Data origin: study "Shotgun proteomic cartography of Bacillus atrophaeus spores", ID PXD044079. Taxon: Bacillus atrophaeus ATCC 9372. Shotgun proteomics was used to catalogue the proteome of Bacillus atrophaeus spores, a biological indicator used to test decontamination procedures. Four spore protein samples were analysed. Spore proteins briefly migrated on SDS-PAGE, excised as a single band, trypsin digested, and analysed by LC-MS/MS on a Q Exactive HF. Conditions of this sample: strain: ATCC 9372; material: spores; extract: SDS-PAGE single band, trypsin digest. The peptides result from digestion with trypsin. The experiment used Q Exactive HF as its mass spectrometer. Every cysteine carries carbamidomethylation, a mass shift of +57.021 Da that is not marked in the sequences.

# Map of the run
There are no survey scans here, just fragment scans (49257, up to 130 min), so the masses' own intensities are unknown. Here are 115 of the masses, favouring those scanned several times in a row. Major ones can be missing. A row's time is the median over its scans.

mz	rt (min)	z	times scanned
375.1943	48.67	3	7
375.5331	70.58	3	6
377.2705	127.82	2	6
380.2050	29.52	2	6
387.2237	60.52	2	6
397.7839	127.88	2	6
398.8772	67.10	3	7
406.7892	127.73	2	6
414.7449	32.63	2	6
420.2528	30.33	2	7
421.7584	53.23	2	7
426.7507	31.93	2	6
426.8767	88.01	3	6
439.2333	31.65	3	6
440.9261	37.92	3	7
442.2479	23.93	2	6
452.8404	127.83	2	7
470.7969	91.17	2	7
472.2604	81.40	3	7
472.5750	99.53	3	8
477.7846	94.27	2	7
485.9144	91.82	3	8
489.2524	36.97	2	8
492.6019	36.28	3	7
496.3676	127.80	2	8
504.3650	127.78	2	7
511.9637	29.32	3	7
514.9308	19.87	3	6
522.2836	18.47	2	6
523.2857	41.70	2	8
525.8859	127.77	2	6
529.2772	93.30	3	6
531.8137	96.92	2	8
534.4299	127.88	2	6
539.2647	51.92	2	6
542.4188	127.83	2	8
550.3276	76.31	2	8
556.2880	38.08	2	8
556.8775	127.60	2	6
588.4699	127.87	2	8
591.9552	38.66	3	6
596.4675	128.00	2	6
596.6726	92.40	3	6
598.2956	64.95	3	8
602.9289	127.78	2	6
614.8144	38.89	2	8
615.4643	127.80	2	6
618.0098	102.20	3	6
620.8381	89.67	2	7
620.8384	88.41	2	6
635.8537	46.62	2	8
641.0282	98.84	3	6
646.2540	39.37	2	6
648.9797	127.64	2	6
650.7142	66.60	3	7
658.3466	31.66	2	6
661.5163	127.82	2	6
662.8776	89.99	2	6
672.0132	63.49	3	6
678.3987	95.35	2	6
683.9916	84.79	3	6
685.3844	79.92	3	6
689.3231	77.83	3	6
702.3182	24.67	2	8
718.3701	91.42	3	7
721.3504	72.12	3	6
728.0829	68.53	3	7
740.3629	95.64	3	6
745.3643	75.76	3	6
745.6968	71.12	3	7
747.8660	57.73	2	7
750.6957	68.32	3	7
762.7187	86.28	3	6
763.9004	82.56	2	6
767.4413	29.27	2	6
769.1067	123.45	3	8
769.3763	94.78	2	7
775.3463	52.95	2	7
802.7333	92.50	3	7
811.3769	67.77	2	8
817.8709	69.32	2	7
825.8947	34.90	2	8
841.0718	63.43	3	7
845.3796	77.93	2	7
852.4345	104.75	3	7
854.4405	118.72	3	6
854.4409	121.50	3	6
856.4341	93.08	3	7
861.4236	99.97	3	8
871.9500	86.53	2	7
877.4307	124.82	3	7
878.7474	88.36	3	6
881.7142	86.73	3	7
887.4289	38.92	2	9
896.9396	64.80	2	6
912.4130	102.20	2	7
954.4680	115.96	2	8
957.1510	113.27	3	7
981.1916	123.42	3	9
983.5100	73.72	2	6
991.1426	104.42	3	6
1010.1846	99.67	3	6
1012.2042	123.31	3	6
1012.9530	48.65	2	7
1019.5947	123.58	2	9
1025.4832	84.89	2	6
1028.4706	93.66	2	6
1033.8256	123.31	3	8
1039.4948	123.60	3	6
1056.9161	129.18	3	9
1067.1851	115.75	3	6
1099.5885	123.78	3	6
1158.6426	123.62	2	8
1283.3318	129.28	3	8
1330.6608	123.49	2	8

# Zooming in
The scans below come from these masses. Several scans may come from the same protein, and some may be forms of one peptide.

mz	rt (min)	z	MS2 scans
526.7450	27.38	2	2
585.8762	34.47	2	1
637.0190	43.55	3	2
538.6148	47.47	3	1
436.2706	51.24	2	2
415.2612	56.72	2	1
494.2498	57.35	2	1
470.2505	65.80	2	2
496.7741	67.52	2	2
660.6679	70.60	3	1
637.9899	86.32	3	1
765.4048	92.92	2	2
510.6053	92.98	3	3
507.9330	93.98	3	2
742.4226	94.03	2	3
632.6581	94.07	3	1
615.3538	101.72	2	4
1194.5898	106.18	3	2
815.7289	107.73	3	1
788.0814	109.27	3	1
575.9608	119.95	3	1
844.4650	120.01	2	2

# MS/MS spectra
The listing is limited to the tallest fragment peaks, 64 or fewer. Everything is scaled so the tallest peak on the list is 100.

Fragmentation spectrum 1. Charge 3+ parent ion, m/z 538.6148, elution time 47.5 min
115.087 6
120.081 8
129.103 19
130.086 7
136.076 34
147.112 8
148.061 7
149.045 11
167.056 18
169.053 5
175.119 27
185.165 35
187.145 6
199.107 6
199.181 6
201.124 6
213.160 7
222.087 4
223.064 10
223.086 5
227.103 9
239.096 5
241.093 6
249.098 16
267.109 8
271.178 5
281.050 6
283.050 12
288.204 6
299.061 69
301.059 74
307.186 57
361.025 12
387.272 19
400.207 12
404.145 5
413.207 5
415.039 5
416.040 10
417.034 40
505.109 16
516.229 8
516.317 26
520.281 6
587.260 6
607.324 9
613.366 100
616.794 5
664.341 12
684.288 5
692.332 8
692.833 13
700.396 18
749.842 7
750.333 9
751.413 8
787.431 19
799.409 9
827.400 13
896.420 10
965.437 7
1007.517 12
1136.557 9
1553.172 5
Annotated peaks:
613.366: y5
307.186: y5 2+
185.165: a2
136.076: immonium Y
175.119: y1
516.317: y4
387.272: y3
787.431: y7
700.396: y6
249.098: internal HE-H2O
827.400: b7
692.833: y12-NH3 2+
1007.517: y9
664.341: b6
896.420: b8-H2O
1136.557: y10
227.103: internal PE
799.409: a7
607.324: b5
692.332: y12-H2O 2+
267.109: internal HE
213.160: b2
199.107: internal PE-CO
288.204: y2
271.178: y2-NH3
Possible peptides: {"VIQHEGYSSPEVIR": "99%"}
Protein: Alcohol dehydrogenase iron-type/glycerol dehydrogenase GldA domain-containing protein (BATR1942_19750, A0ABM5M439)

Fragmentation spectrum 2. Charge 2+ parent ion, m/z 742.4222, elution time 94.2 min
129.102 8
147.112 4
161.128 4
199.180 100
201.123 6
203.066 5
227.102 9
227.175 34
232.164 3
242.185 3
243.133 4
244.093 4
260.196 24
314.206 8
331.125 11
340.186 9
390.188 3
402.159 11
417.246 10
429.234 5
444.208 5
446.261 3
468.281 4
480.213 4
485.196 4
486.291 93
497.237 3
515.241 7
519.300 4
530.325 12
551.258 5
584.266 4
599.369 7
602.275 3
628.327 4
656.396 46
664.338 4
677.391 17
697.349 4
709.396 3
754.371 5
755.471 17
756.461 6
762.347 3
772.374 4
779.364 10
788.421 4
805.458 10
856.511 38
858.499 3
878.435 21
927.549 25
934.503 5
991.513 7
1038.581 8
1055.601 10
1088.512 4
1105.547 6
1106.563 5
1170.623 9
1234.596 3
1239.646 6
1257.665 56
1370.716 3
Annotated peaks:
199.180: a2
486.291: y4
1257.665: y12
656.396: y6
856.511: y8
227.175: b2
927.549: y9
260.196: y2
331.125: internal SDQ
402.159: internal SDQA
1055.601: y10
1170.623: y11
227.102: internal PE
340.186: internal LPE
1038.581: y10-NH3
314.206: b3
129.102: y1-H2O
599.369: y5
1239.646: y12-H2O
201.123: internal IS
444.208: internal ISDQ
203.066: internal SD
429.234: b4
147.112: y1
628.327: b6
243.133: internal EL
244.093: internal DQ
519.300: y10-H2O 2+
468.281: y4-H2O
242.185: y2-H2O
Possible peptides: {"IISDQATVGLPELK": "99%"}
Protein: Enoyl-CoA hydratase (BATR1942_02825, A0ABN3ZBH4)

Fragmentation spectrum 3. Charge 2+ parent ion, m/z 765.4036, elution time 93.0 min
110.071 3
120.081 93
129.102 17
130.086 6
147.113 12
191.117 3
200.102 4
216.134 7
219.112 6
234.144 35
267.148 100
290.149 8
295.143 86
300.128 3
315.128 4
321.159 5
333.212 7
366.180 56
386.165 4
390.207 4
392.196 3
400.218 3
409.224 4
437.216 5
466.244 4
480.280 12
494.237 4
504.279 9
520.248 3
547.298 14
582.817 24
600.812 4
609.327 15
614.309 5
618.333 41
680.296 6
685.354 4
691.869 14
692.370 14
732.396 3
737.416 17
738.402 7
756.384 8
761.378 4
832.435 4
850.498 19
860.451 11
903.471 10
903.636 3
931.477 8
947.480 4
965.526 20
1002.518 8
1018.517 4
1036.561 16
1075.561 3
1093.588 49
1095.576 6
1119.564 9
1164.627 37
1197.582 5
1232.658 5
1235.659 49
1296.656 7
Annotated peaks:
267.148: a2
120.081: immonium F
295.143: b2
366.180: b3
1093.588: y10
1235.659: y12
618.333: y12 2+
1164.627: y11
234.144: y2
582.817: y11 2+
965.526: y8
850.498: y7
737.416: y6
129.102: y1-H2O
1036.561: y9
609.327: y5
692.370: y13 2+ iso1
547.298: y10 2+
691.869: y13 2+
480.280: y4
147.113: y1
903.471: b9-H2O
504.279: internal KEFV
290.149: internal FAA
216.134: y2-H2O
333.212: y3
1296.656: b12
130.086: y1-NH3
219.112: internal FA
680.296: b7
1197.582: b11
437.216: b4
200.102: internal AAG
315.128: internal AGAD
466.244: a5
494.237: b5
409.224: a4
1075.561: y10-H2O
191.117: internal FA-CO
Possible peptides: {"FFAAGADIKEFVSK": "99%"}
Protein: Enoyl-CoA hydratase (BATR1942_02825, A0ABN3ZBH4)

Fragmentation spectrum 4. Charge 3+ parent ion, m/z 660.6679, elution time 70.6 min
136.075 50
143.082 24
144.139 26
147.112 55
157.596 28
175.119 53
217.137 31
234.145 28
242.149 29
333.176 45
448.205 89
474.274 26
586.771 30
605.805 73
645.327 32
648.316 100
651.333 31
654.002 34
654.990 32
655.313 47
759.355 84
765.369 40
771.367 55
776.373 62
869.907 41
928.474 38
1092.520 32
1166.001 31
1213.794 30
Annotated peaks:
648.316: y6
448.205: y4
759.355: y7-NH3
776.373: y7
147.112: y1
136.075: immonium Y
333.176: y3
928.474: b10
654.990: prec-NH3 3+
242.149: b3
143.082: b2
Possible peptides: {"AAVSGLKEGDYIQSIN[+0.9840]GEK": "90%"}
Protein: Zinc metalloprotease (BATR1942_06080, A0ABN3Z993)

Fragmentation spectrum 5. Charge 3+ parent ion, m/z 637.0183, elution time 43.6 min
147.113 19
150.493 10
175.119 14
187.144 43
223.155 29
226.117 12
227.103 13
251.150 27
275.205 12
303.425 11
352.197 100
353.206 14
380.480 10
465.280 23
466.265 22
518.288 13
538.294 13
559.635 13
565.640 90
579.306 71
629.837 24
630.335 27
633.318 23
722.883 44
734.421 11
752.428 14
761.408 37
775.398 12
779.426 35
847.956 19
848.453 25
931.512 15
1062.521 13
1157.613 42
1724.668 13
Annotated peaks:
352.197: b3
565.640: y15 3+
579.306: y10 2+
722.883: y13 2+
187.144: a2
1157.613: y10
761.408: y6
779.426: y14 2+
223.155: internal LH-CO
630.335: y11 2+ iso1
251.150: internal LH
848.453: y15 2+ iso1
629.837: y11 2+
465.280: b4
633.318: y5
466.265: y8 2+
847.956: y15 2+
147.113: y1
931.512: y8
752.428: b7
227.103: internal PE
518.288: y4
275.205: y2
734.421: b7-H2O
Possible peptides: {"TLHISVTPEAVKDENKK": "99%"}
Protein: Zinc metalloprotease (BATR1942_06080, A0ABN3Z993)

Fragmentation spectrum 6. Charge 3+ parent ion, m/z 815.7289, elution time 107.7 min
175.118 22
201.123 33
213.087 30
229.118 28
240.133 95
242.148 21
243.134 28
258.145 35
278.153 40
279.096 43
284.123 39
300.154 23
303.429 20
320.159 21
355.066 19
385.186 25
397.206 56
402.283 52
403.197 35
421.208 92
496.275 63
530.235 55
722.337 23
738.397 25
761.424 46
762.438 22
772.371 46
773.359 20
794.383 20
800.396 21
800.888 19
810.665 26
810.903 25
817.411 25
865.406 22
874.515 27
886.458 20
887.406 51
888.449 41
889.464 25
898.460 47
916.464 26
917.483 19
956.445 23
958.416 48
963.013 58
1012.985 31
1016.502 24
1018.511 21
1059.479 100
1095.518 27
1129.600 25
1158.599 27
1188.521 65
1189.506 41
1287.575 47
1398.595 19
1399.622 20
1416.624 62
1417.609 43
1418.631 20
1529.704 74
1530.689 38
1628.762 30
Annotated peaks:
1059.479: y9
240.133: b2-H2O
421.208: b3
1529.704: y13
1188.521: y10
496.275: internal PDALV
1416.624: y12
397.206: internal PDAL
530.235: y4
887.406: y7
958.416: y8
1287.575: y11
898.460: b8-H2O
772.371: y6
278.153: y2
284.123: internal PDA
403.197: b3-H2O
258.145: b2
201.123: internal EV-CO
1012.985: y18 2+
213.087: internal PD
1628.762: y14
243.134: internal IE
229.118: internal EV
1158.599: b10
916.464: b8
817.411: b7
300.154: internal DAL
800.396: b7-NH3
1018.511: b18-NH3 2+
1399.622: y12-NH3
1398.595: y12-H2O
Possible peptides: {"EKYPDALVIEVETADLEHDMK": "90%"}
Protein: Zinc metalloprotease (BATR1942_06080, A0ABN3Z993)

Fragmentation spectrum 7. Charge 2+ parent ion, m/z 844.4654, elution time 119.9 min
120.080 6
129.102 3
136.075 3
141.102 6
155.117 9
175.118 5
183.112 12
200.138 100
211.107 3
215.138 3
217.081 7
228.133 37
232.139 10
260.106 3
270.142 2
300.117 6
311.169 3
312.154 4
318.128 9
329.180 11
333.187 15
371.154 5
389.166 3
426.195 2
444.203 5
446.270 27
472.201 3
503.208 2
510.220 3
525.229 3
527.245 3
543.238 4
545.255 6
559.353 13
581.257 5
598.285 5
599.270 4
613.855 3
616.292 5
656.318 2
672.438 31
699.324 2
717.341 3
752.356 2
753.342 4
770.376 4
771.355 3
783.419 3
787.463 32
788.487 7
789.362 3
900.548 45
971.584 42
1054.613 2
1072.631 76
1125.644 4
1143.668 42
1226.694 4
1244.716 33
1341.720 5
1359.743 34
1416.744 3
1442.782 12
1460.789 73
Annotated peaks:
200.138: a2
1072.631: y10
1460.789: y14
900.548: y8
1143.668: y11
971.584: y9
228.133: b2
1359.743: y13
1244.716: y12
787.463: y7
672.438: y6
446.270: y4
333.187: y3
559.353: y5
1442.782: y14-H2O
329.180: b3
232.139: y2
318.128: internal TDT
217.081: internal TD
300.117: internal TDT-H2O
545.255: b5
616.292: b6
598.285: b6-H2O
1341.720: y13-H2O
175.118: y1
444.203: b4
1226.694: y12-H2O
599.270: b6-NH3
312.154: b3-NH3
771.355: b8-NH3
527.245: b5-H2O
717.341: b7
613.855: y12-H2O 2+
215.138: internal IT
211.107: b2-NH3
389.166: internal TDTA
311.169: b3-H2O
699.324: b7-H2O
426.195: b4-H2O
1054.613: y10-H2O
Possible peptides: {"NITDTATALDLILTGR": "99%"}
Protein: Enoyl-CoA hydratase (BATR1942_02825, A0ABN3ZBH4)

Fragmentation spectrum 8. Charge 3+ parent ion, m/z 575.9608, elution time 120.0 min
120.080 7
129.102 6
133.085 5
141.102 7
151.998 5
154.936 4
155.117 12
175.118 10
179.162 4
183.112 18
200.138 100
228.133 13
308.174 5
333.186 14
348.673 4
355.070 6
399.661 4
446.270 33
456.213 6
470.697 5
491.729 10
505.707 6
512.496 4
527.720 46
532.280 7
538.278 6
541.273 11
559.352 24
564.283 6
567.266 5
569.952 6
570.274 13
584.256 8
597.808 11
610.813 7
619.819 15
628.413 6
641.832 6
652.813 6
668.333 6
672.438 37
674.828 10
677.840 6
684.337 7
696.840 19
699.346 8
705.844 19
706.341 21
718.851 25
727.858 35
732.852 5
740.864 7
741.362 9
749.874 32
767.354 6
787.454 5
Against scan 7, the neutral mass is about 37.94 Da heavier. The peaks in common include scan 7's b2, y1, y3, y4, y5 and y6.
Annotated peaks:
200.138: a2
672.438: y6
446.270: y4
749.874: y14 2+
559.352: y5
333.186: y3
228.133: b2
175.118: y1
741.362: y14-NH3 2+
699.346: y13 2+
740.864: y14-H2O 2+
641.832: y12 2+
569.952: prec-H2O 3+
Possible peptides: {"NITDTATALDLILTGR + a calcium ion in place of two protons (+37.947 Da) (site open)": "90%"}
Protein: Enoyl-CoA hydratase (BATR1942_02825, A0ABN3ZBH4)

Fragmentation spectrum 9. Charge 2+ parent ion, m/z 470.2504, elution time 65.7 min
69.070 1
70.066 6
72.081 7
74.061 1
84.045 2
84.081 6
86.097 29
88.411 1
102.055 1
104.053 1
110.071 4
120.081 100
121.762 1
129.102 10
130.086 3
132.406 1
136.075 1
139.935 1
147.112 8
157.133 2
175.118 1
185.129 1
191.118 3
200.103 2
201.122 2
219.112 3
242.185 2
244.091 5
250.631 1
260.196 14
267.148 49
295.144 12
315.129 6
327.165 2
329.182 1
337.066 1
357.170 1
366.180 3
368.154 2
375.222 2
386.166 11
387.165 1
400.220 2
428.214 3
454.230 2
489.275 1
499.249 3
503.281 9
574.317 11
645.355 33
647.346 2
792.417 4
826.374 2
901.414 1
Against scan 3, this peptide measures about 590.31 Da lighter. Recurring here: scan 3's b2, b3 and y1. Shifted by that mass: scan 3's y7 to 260.196 (y2 here), y8 to 375.222 (y3 here), y10 to 503.281 (y5 here), y11 to 574.317 (y6 here), y12 to 645.355 (y7 here).
Annotated peaks:
120.081: immonium F
267.148: a2
645.355: y7
86.097: immonium L/I
260.196: y2
295.144: b2
574.317: y6
129.102: y1-H2O
503.281: y5
147.112: y1
84.081: immonium K-NH3
315.129: internal AGAD
244.091: internal GAD
792.417: y8
366.180: b3
219.112: internal FA
130.086: y1-NH3
191.118: internal FA-CO
200.103: internal AAG
242.185: y2-H2O
375.222: y3
Possible peptides: {"FFAAGADIK": "99%"}
Protein: Enoyl-CoA hydratase (BATR1942_02825, A0ABN3ZBH4)

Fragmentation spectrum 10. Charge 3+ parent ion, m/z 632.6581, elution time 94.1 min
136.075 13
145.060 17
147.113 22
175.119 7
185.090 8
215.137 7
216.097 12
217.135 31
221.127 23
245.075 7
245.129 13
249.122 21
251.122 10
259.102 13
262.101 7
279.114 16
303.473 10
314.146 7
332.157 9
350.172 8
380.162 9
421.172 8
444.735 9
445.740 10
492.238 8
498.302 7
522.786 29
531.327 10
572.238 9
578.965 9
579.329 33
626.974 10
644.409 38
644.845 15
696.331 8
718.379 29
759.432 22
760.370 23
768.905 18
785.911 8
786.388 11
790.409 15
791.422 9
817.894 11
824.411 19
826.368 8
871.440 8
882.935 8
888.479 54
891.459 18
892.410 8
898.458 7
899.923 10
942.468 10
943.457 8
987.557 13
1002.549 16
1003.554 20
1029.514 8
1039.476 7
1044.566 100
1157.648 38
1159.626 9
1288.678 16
Annotated peaks:
1044.566: y9
888.479: y7
644.409: y5
1157.648: y10
579.329: y10 2+
217.135: internal MI-CO
522.786: y9 2+
718.379: y12 2+
221.127: internal TF-CO
147.113: y1
759.432: y6
249.122: internal TF
768.905: y13 2+
145.060: b2
1288.678: y11
279.114: internal FM
644.845: y11 2+
987.557: y8
259.102: b3
245.129: internal MI
216.097: internal NT
626.974: prec-NH3 3+
531.327: y4
251.122: internal FM-CO
380.162: internal TFM
444.735: y7 2+
332.157: internal TTF-H2O
871.440: y7-NH3
350.172: internal TTF
245.075: internal ED
498.302: internal IRVE
Possible peptides: {"SGNTTFMIGVEDIRVEK": "99%"}
Protein: YaaQ (BATR1942_18755, A0ABM5M3J2)

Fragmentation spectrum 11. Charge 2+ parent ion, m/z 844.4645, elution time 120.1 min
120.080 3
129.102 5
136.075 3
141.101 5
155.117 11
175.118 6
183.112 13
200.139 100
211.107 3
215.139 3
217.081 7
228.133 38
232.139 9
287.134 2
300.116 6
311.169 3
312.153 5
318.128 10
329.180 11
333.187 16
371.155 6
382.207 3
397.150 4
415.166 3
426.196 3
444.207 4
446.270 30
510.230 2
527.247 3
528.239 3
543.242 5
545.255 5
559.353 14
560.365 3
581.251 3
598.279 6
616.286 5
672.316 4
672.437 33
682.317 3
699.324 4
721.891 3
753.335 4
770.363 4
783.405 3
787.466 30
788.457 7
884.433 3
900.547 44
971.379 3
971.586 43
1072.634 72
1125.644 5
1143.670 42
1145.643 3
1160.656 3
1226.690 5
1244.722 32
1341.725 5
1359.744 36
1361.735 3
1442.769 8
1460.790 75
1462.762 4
The same precursor as scan 7 and at about the same time. Shared peaks include scan 7's y7, y8, y9, y10, y11, y12, y13 and y14.
Annotated peaks:
200.139: a2
1460.790: y14
1072.634: y10
900.547: y8
971.586: y9
1143.670: y11
228.133: b2
1359.744: y13
672.437: y6
1244.722: y12
446.270: y4
787.466: y7
333.187: y3
559.353: y5
329.180: b3
318.128: internal TDT
232.139: y2
1442.769: y14-H2O
217.081: internal TD
175.118: y1
300.116: internal TDT-H2O
598.279: b6-H2O
545.255: b5
1341.725: y13-H2O
616.286: b6
312.153: b3-NH3
444.207: b4
699.324: b7-H2O
770.363: b8-H2O
721.891: y14-H2O 2+
211.107: b2-NH3
426.196: b4-H2O
311.169: b3-H2O
527.247: b5-H2O
215.139: internal IT
884.433: b9-NH3
Possible peptides: {"NITDTATALDLILTGR": "99%"}
Protein: Enoyl-CoA hydratase (BATR1942_02825, A0ABN3ZBH4)

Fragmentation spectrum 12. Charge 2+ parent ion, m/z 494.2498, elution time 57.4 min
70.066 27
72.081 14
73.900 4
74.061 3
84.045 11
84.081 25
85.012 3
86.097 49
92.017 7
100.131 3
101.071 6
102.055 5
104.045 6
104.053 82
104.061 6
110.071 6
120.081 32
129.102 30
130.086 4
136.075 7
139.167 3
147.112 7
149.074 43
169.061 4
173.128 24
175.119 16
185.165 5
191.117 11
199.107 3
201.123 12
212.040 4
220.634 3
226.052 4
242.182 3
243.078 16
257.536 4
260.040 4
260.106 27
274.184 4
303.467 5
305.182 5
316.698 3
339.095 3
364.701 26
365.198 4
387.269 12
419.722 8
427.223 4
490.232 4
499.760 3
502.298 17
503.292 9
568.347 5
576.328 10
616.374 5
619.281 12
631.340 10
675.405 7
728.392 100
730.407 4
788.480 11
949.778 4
Annotated peaks:
728.392: y6
104.053: immonium M
86.097: immonium L/I
260.106: b2
70.066: immonium P
364.701: y6 2+
502.298: y4
243.078: b2-NH3
175.119: y1
72.081: immonium V
387.269: y3
84.045: immonium E-H2O
631.340: y5
419.722: y7-H2O 2+
101.071: immonium Q
102.055: immonium E
274.184: y2
Possible peptides: {"MQPEDIVR": "99%"}
Protein: Alcohol dehydrogenase iron-type/glycerol dehydrogenase GldA domain-containing protein (BATR1942_19750, A0ABM5M439)

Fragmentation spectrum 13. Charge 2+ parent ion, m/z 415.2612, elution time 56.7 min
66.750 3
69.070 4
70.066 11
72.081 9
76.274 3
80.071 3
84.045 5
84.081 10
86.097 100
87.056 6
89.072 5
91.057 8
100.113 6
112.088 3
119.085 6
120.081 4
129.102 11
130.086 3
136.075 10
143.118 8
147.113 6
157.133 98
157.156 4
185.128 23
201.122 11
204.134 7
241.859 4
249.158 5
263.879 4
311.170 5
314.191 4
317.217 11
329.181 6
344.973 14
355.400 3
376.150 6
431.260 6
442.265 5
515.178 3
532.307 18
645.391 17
Annotated peaks:
86.097: immonium L/I
157.133: a2
185.128: b2
532.307: y5
645.391: y6
129.102: y1-H2O
317.217: y3
84.081: immonium K-NH3
204.134: y2
431.260: y4
147.113: y1
329.181: internal LTN
87.056: immonium N
311.170: internal LTN-H2O
442.265: internal ILTN
314.191: y6-H2O 2+
130.086: y1-NH3
Possible peptides: {"AILTNLGK": "99%"}
Protein: Zinc metalloprotease (BATR1942_06080, A0ABN3Z993)

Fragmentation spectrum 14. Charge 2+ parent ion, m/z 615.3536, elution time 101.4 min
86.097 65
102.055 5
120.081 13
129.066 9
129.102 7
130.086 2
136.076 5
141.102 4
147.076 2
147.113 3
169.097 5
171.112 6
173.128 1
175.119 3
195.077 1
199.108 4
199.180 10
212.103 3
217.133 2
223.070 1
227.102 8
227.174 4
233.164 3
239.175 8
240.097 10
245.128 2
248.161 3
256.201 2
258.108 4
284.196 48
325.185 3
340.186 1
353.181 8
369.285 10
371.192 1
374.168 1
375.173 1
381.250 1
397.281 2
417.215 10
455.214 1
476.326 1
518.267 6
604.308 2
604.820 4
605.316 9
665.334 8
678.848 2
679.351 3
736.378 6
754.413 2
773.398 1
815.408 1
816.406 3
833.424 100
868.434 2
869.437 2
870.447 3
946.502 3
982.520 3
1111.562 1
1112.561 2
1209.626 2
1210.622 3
Annotated peaks:
833.424: y8
86.097: immonium L/I
284.196: b3
120.081: immonium F
417.215: y8 2+
199.180: internal LI-CO
369.285: a4
665.334: y6
171.112: b2
736.378: y7
518.267: y5
169.097: internal PA
141.102: internal PA-CO
227.174: internal LI
175.119: y1
946.502: y9
397.281: b4
256.201: a3
815.408: y8-H2O
476.326: b5-H2O
381.250: internal GLIP
Possible peptides: {"LGLIPAFGGTQR": "99%"}
Protein: Enoyl-CoA hydratase (BATR1942_02825, A0ABN3ZBH4)

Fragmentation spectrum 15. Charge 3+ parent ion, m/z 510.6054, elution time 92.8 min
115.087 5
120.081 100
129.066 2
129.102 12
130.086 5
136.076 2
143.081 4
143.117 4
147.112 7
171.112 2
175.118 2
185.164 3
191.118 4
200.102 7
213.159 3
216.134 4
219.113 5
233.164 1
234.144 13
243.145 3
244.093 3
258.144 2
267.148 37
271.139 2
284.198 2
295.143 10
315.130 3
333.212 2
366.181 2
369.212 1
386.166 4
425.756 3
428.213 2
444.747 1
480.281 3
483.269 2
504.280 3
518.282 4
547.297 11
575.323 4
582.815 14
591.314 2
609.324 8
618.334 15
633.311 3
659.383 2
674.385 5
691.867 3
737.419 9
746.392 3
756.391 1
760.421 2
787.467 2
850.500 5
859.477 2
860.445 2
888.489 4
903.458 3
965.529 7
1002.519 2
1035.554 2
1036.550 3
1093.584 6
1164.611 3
Same neutral mass as scan 3, in a different charge state and at about the same time. Recurring here: scan 3's y6, y7, y8, y10, y10 2+, y11 2+, y12 2+ and y13 2+.
Annotated peaks:
120.081: immonium F
267.148: a2
618.334: y12 2+
582.815: y11 2+
234.144: y2
129.102: y1-H2O
547.297: y10 2+
295.143: b2
737.419: y6
609.324: y5
147.112: y1
200.102: internal AAG
965.529: y8
1093.584: y10
850.500: y7
115.087: internal AA-CO
130.086: y1-NH3
219.113: internal FA
143.081: internal AA
191.118: internal FA-CO
216.134: y2-H2O
480.281: y4
691.867: y13 2+
244.093: internal GAD
425.756: y7 2+
315.130: internal AGAD
504.280: internal KEFV
591.314: y5-H2O
271.139: internal AAGA
483.269: y8 2+
333.212: y3
129.066: internal AG
366.181: b3
258.144: internal KE
369.212: y6 2+
Possible peptides: {"FFAAGADIKEFVSK": "99%"}
Protein: Enoyl-CoA hydratase (BATR1942_02825, A0ABN3ZBH4)

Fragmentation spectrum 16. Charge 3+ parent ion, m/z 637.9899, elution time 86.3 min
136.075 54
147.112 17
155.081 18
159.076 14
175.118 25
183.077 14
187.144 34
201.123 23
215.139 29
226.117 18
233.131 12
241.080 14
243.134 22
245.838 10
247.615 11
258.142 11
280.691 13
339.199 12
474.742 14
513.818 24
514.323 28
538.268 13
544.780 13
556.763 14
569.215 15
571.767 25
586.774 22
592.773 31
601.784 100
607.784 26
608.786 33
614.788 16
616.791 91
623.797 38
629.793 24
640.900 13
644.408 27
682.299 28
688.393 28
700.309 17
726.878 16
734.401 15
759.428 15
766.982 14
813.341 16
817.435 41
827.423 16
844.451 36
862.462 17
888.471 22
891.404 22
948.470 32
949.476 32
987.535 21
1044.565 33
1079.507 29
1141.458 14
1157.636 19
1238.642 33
Compared with scan 10, this peptide measures about 16.00 Da heavier. Recurring here: that scan's y1, y5, y6, y7, y8, y9 and y10.
Annotated peaks:
1044.565: y9
644.408: y5
888.471: y7
987.535: y8
1157.636: y10
147.112: y1
827.423: y14 2+
759.428: y6
258.142: y2-H2O
Possible peptides: {"SGNTTFM[+15.9949]IGVEDIRVEK": "90%"}
Protein: YaaQ (BATR1942_18755, A0ABM5M3J2)

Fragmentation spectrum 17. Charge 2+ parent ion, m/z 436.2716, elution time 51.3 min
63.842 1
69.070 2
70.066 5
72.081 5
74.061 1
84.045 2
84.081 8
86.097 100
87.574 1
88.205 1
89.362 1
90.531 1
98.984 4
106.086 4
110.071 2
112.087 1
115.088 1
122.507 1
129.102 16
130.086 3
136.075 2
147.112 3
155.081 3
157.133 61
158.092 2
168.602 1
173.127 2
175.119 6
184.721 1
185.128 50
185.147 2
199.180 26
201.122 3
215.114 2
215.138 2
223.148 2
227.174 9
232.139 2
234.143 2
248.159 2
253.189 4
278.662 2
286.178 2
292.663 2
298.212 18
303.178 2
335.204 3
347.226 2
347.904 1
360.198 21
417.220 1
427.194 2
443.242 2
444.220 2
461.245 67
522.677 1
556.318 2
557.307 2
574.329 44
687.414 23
Annotated peaks:
86.097: immonium L/I
461.245: y5
157.133: a2
185.128: b2
574.329: y6
199.180: internal II-CO
687.414: y7
360.198: y4
298.212: b3
227.174: internal II
175.119: y1
335.204: y7-H2O 2+
444.220: y5-NH3
215.114: y2-NH3
158.092: y1-NH3
556.318: y6-H2O
303.178: y3
215.138: internal IT
232.139: y2
557.307: y6-NH3
278.662: y6-H2O 2+
112.087: immonium R-NH3
74.061: immonium T
Possible peptides: {"AIIITGAGR": "99%"}
Protein: Enoyl-CoA hydratase (BATR1942_02825, A0ABN3ZBH4)

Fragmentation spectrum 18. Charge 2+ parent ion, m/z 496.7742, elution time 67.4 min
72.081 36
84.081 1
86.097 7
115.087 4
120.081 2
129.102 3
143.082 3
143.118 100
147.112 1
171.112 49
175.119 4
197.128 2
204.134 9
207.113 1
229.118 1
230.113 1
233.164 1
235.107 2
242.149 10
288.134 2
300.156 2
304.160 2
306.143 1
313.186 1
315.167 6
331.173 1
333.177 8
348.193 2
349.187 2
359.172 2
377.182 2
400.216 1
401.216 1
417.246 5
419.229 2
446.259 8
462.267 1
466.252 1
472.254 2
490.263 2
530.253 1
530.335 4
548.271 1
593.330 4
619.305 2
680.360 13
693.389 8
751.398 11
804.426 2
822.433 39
Annotated peaks:
143.118: a2
171.112: b2
822.433: y8
72.081: immonium V
680.360: y6
751.398: y7
242.149: b3
204.134: y2
446.259: y4
333.177: y3
86.097: immonium L/I
315.167: y3-H2O
115.087: internal AA-CO
593.330: y5
143.082: internal AA
129.102: y1-H2O
804.426: y8-H2O
288.134: internal ASF-H2O
300.156: internal LEG
120.081: immonium F
419.229: internal ASFL
235.107: internal SF
377.182: internal AASF
348.193: internal SFL
306.143: internal ASF
207.113: internal SF-CO
313.186: b4
230.113: internal AAS
147.112: y1
84.081: immonium K-NH3
400.216: b5
Possible peptides: {"AVAASFLEGK": "99%"}
Protein: Enoyl-CoA hydratase (BATR1942_02825, A0ABN3ZBH4)

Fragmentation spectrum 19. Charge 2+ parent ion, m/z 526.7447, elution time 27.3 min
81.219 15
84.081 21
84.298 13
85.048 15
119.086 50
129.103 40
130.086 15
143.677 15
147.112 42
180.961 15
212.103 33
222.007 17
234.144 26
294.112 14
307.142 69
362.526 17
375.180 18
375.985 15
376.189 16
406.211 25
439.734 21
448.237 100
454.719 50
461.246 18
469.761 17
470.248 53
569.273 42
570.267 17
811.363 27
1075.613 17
Annotated peaks:
307.142: y2
454.719: y7 2+
147.112: y1
569.273: y4
129.103: y1-H2O
406.211: y3
84.081: immonium K-NH3
130.086: y1-NH3
Possible peptides: {"SGPNQYVCK": "99%"}
Protein: Alcohol dehydrogenase iron-type/glycerol dehydrogenase GldA domain-containing protein (BATR1942_19750, A0ABM5M439)

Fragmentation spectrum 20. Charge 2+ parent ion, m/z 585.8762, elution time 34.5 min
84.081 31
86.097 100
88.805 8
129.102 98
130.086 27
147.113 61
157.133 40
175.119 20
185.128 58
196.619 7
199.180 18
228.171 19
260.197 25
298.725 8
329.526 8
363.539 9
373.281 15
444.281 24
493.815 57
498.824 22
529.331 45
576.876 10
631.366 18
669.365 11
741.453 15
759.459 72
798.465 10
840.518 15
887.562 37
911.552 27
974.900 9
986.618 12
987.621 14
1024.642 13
Annotated peaks:
86.097: immonium L/I
129.102: y1-H2O
759.459: y6
147.113: y1
185.128: b2
493.815: y8 2+
529.331: y9 2+
157.133: a2
887.562: y7
84.081: immonium K-NH3
911.552: b8
130.086: y1-NH3
260.197: y2
444.281: y7 2+
228.171: internal VK
631.366: y5
741.453: y6-H2O
373.281: y3
987.621: y8 iso1
1024.642: b9
986.618: y8
576.876: prec-H2O 2+
798.465: b7
Possible peptides: {"LAVKKEELLK": "99%"}
Protein: Enoyl-CoA hydratase (BATR1942_02825, A0ABN3ZBH4)

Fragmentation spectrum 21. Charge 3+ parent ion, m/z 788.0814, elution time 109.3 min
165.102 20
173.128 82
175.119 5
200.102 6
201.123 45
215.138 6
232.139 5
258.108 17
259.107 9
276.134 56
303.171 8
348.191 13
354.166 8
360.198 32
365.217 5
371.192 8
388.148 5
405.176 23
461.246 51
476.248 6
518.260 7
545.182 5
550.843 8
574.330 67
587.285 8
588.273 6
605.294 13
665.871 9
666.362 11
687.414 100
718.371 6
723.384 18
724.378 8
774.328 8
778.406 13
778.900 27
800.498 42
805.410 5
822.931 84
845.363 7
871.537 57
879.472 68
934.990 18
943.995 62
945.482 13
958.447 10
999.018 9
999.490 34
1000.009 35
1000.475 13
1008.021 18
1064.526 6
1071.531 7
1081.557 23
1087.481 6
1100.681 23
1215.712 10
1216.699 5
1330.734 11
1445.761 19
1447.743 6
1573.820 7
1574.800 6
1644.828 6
Against scan 17, the neutral mass is about 1490.69 Da heavier. Recurring here: that scan's y1, y2, y4, y5, y6 and y7.
Annotated peaks:
687.414: y7
822.931: y16 2+
173.128: a2
879.472: y17 2+
574.330: y6
943.995: y18 2+
871.537: y9
276.134: internal FQ
461.246: y5
201.123: b2
800.498: y8
360.198: y4
778.900: y15-NH3 2+
405.176: internal FQE
1081.557: y20 2+
1100.681: y11
1445.761: y14
934.990: y18-H2O 2+
1008.021: y19 2+
723.384: y14 2+
258.108: internal QE
605.294: b5
348.191: b3
778.406: y15-H2O 2+
1330.734: y13
1215.712: y12
999.018: y19-H2O 2+
665.871: y13 2+
371.192: internal QEL
550.843: y11 2+
587.285: b5-H2O
1573.820: y15
518.260: internal LFQE
200.102: internal AQ
718.371: b6
476.248: b4
588.273: b5-NH3
215.138: internal IT
175.119: y1
232.139: y2
Possible peptides: {"SLFQELAQDDDTKAIIITGAGR": "99%"}
Protein: Enoyl-CoA hydratase (BATR1942_02825, A0ABN3ZBH4)

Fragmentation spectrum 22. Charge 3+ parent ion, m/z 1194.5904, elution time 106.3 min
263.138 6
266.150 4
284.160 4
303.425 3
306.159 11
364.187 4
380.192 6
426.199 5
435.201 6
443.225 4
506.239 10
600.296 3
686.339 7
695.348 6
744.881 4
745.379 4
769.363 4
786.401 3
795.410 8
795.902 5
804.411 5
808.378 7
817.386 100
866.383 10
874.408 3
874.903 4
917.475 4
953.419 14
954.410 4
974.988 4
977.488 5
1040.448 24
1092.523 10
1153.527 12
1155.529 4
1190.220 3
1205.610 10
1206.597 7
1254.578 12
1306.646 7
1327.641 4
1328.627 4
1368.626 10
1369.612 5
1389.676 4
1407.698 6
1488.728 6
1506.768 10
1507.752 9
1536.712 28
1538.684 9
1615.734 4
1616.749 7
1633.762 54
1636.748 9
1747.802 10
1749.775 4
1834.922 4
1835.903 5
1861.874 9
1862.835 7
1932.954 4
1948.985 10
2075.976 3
Annotated peaks:
817.386: y15 2+
1633.762: y15
1536.712: y14
1040.448: y9
953.419: y8
1254.578: y11
1153.527: y10
306.159: y2
1948.985: b17
866.383: y7
1368.626: y12
1205.610: b10
506.239: y4
1092.523: b9
1506.768: b13
1747.802: y16
795.410: b14-H2O 2+
808.378: y15-H2O 2+
1306.646: b11
1616.749: y15-NH3
1206.597: b22-NH3 2+
435.201: y3
1407.698: b12
380.192: internal NPPA
263.138: b2
1488.728: y27 2+
695.348: b12-H2O 2+
795.902: b14-NH3 2+
804.411: b14 2+
977.488: b8
745.379: b13-NH3 2+
874.903: y16 2+ iso1
1389.676: b12-H2O
443.225: internal TLNN
364.187: b3
974.988: b17 2+
1834.922: b16
744.881: b13-H2O 2+
266.150: internal PPA
2075.976: y19
874.408: y16 2+
Possible peptides: {"YVTLEKENDITTVTLNNPPANTLSSSCIAEMR": "99%"}
Protein: Enoyl-CoA hydratase (BATR1942_02825, A0ABN3ZBH4)

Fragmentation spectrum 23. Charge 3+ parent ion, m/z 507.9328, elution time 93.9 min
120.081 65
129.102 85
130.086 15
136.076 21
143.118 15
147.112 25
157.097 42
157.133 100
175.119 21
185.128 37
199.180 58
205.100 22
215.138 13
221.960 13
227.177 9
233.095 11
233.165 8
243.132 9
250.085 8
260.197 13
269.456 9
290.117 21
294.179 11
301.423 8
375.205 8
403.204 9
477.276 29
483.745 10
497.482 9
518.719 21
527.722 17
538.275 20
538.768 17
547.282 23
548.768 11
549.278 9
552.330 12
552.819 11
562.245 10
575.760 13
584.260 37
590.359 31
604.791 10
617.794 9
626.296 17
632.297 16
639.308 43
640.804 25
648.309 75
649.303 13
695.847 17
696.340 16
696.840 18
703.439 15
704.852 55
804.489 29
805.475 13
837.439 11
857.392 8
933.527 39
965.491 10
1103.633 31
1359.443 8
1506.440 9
Relative to scan 2, this peptide measures about 37.95 Da heavier. Shared peaks include that scan's b2, y1 and y2. Shifted by that mass: scan 2's y9 to 965.491.
Annotated peaks:
129.102: y1-H2O
648.309: y12 2+
199.180: a2
704.852: y13 2+
639.308: y12-H2O 2+
147.112: y1
547.282: y10 2+
538.275: y10-H2O 2+
696.840: y13-NH3 2+ iso1
538.768: y10-NH3 2+
695.847: y13-H2O 2+
696.340: y13-NH3 2+
130.086: y1-NH3
260.197: y2
965.491: y9
604.791: y11 2+
227.177: b2
Possible peptides: {"IISDQATVGLPELK with a calcium ion in place of two protons (+37.947 Da); the site is not settled": "90%"}
Protein: Enoyl-CoA hydratase (BATR1942_02825, A0ABN3ZBH4)

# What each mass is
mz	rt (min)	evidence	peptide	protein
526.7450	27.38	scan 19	SGPNQYVCK	Alcohol dehydrogenase iron-type/glycerol dehydrogenase GldA domain-containing protein (A0ABM5M439)
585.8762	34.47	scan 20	LAVKKEELLK	Enoyl-CoA hydratase (A0ABN3ZBH4)
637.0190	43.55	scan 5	TLHISVTPEAVKDENKK	Zinc metalloprotease (A0ABN3Z993)
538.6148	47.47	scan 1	VIQHEGYSSPEVIR	Alcohol dehydrogenase iron-type/glycerol dehydrogenase GldA domain-containing protein (A0ABM5M439)
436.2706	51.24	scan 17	AIIITGAGR	Enoyl-CoA hydratase (A0ABN3ZBH4)
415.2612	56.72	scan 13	AILTNLGK	Zinc metalloprotease (A0ABN3Z993)
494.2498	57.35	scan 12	MQPEDIVR	Alcohol dehydrogenase iron-type/glycerol dehydrogenase GldA domain-containing protein (A0ABM5M439)
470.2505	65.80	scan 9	FFAAGADIK	Enoyl-CoA hydratase (A0ABN3ZBH4)
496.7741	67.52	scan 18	AVAASFLEGK	Enoyl-CoA hydratase (A0ABN3ZBH4)
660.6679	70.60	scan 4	AAVSGLKEGDYIQSIN[+0.9840]GEK	Zinc metalloprotease (A0ABN3Z993)
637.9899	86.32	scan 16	SGNTTFM[+15.9949]IGVEDIRVEK	YaaQ (A0ABM5M3J2)
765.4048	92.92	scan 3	FFAAGADIKEFVSK	Enoyl-CoA hydratase (A0ABN3ZBH4)
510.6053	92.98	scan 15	FFAAGADIKEFVSK	Enoyl-CoA hydratase (A0ABN3ZBH4)
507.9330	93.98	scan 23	IISDQATVGLPELK + a calcium ion in place of two protons (+37.947 Da) (site open)	Enoyl-CoA hydratase (A0ABN3ZBH4)
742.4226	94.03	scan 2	IISDQATVGLPELK	Enoyl-CoA hydratase (A0ABN3ZBH4)
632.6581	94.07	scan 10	SGNTTFMIGVEDIRVEK	YaaQ (A0ABM5M3J2)
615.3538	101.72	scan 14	LGLIPAFGGTQR	Enoyl-CoA hydratase (A0ABN3ZBH4)
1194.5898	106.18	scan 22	YVTLEKENDITTVTLNNPPANTLSSSCIAEMR	Enoyl-CoA hydratase (A0ABN3ZBH4)
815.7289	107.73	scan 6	EKYPDALVIEVETADLEHDMK	Zinc metalloprotease (A0ABN3Z993)
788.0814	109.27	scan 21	SLFQELAQDDDTKAIIITGAGR	Enoyl-CoA hydratase (A0ABN3ZBH4)
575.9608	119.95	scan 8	NITDTATALDLILTGR, carrying a calcium ion in place of two protons (+37.947 Da) at an undetermined site	Enoyl-CoA hydratase (A0ABN3ZBH4)
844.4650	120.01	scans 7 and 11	NITDTATALDLILTGR	Enoyl-CoA hydratase (A0ABN3ZBH4)

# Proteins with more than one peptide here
- Scans 1, 12 and 19: 3 peptides of Alcohol dehydrogenase iron-type/glycerol dehydrogenase GldA domain-containing protein (BATR1942_19750, A0ABM5M439). These scans cover residues 1-17 and 58-71 of its 351 residues.
- Scans 2, 3, 7, 8, 9, 11, 14, 15, 17, 18, 20, 21, 22 and 23: 10 peptides of Enoyl-CoA hydratase (BATR1942_02825, A0ABN3ZBH4). These scans cover residues 5-72, 123-148, 151-166, 181-190 and 194-203 of its 261 residues.
- Scans 4, 5, 6 and 13: 4 peptides of Zinc metalloprotease (BATR1942_06080, A0ABN3Z993). These scans cover residues 102-122, 213-231, 260-276 and 308-315 of its 420 residues.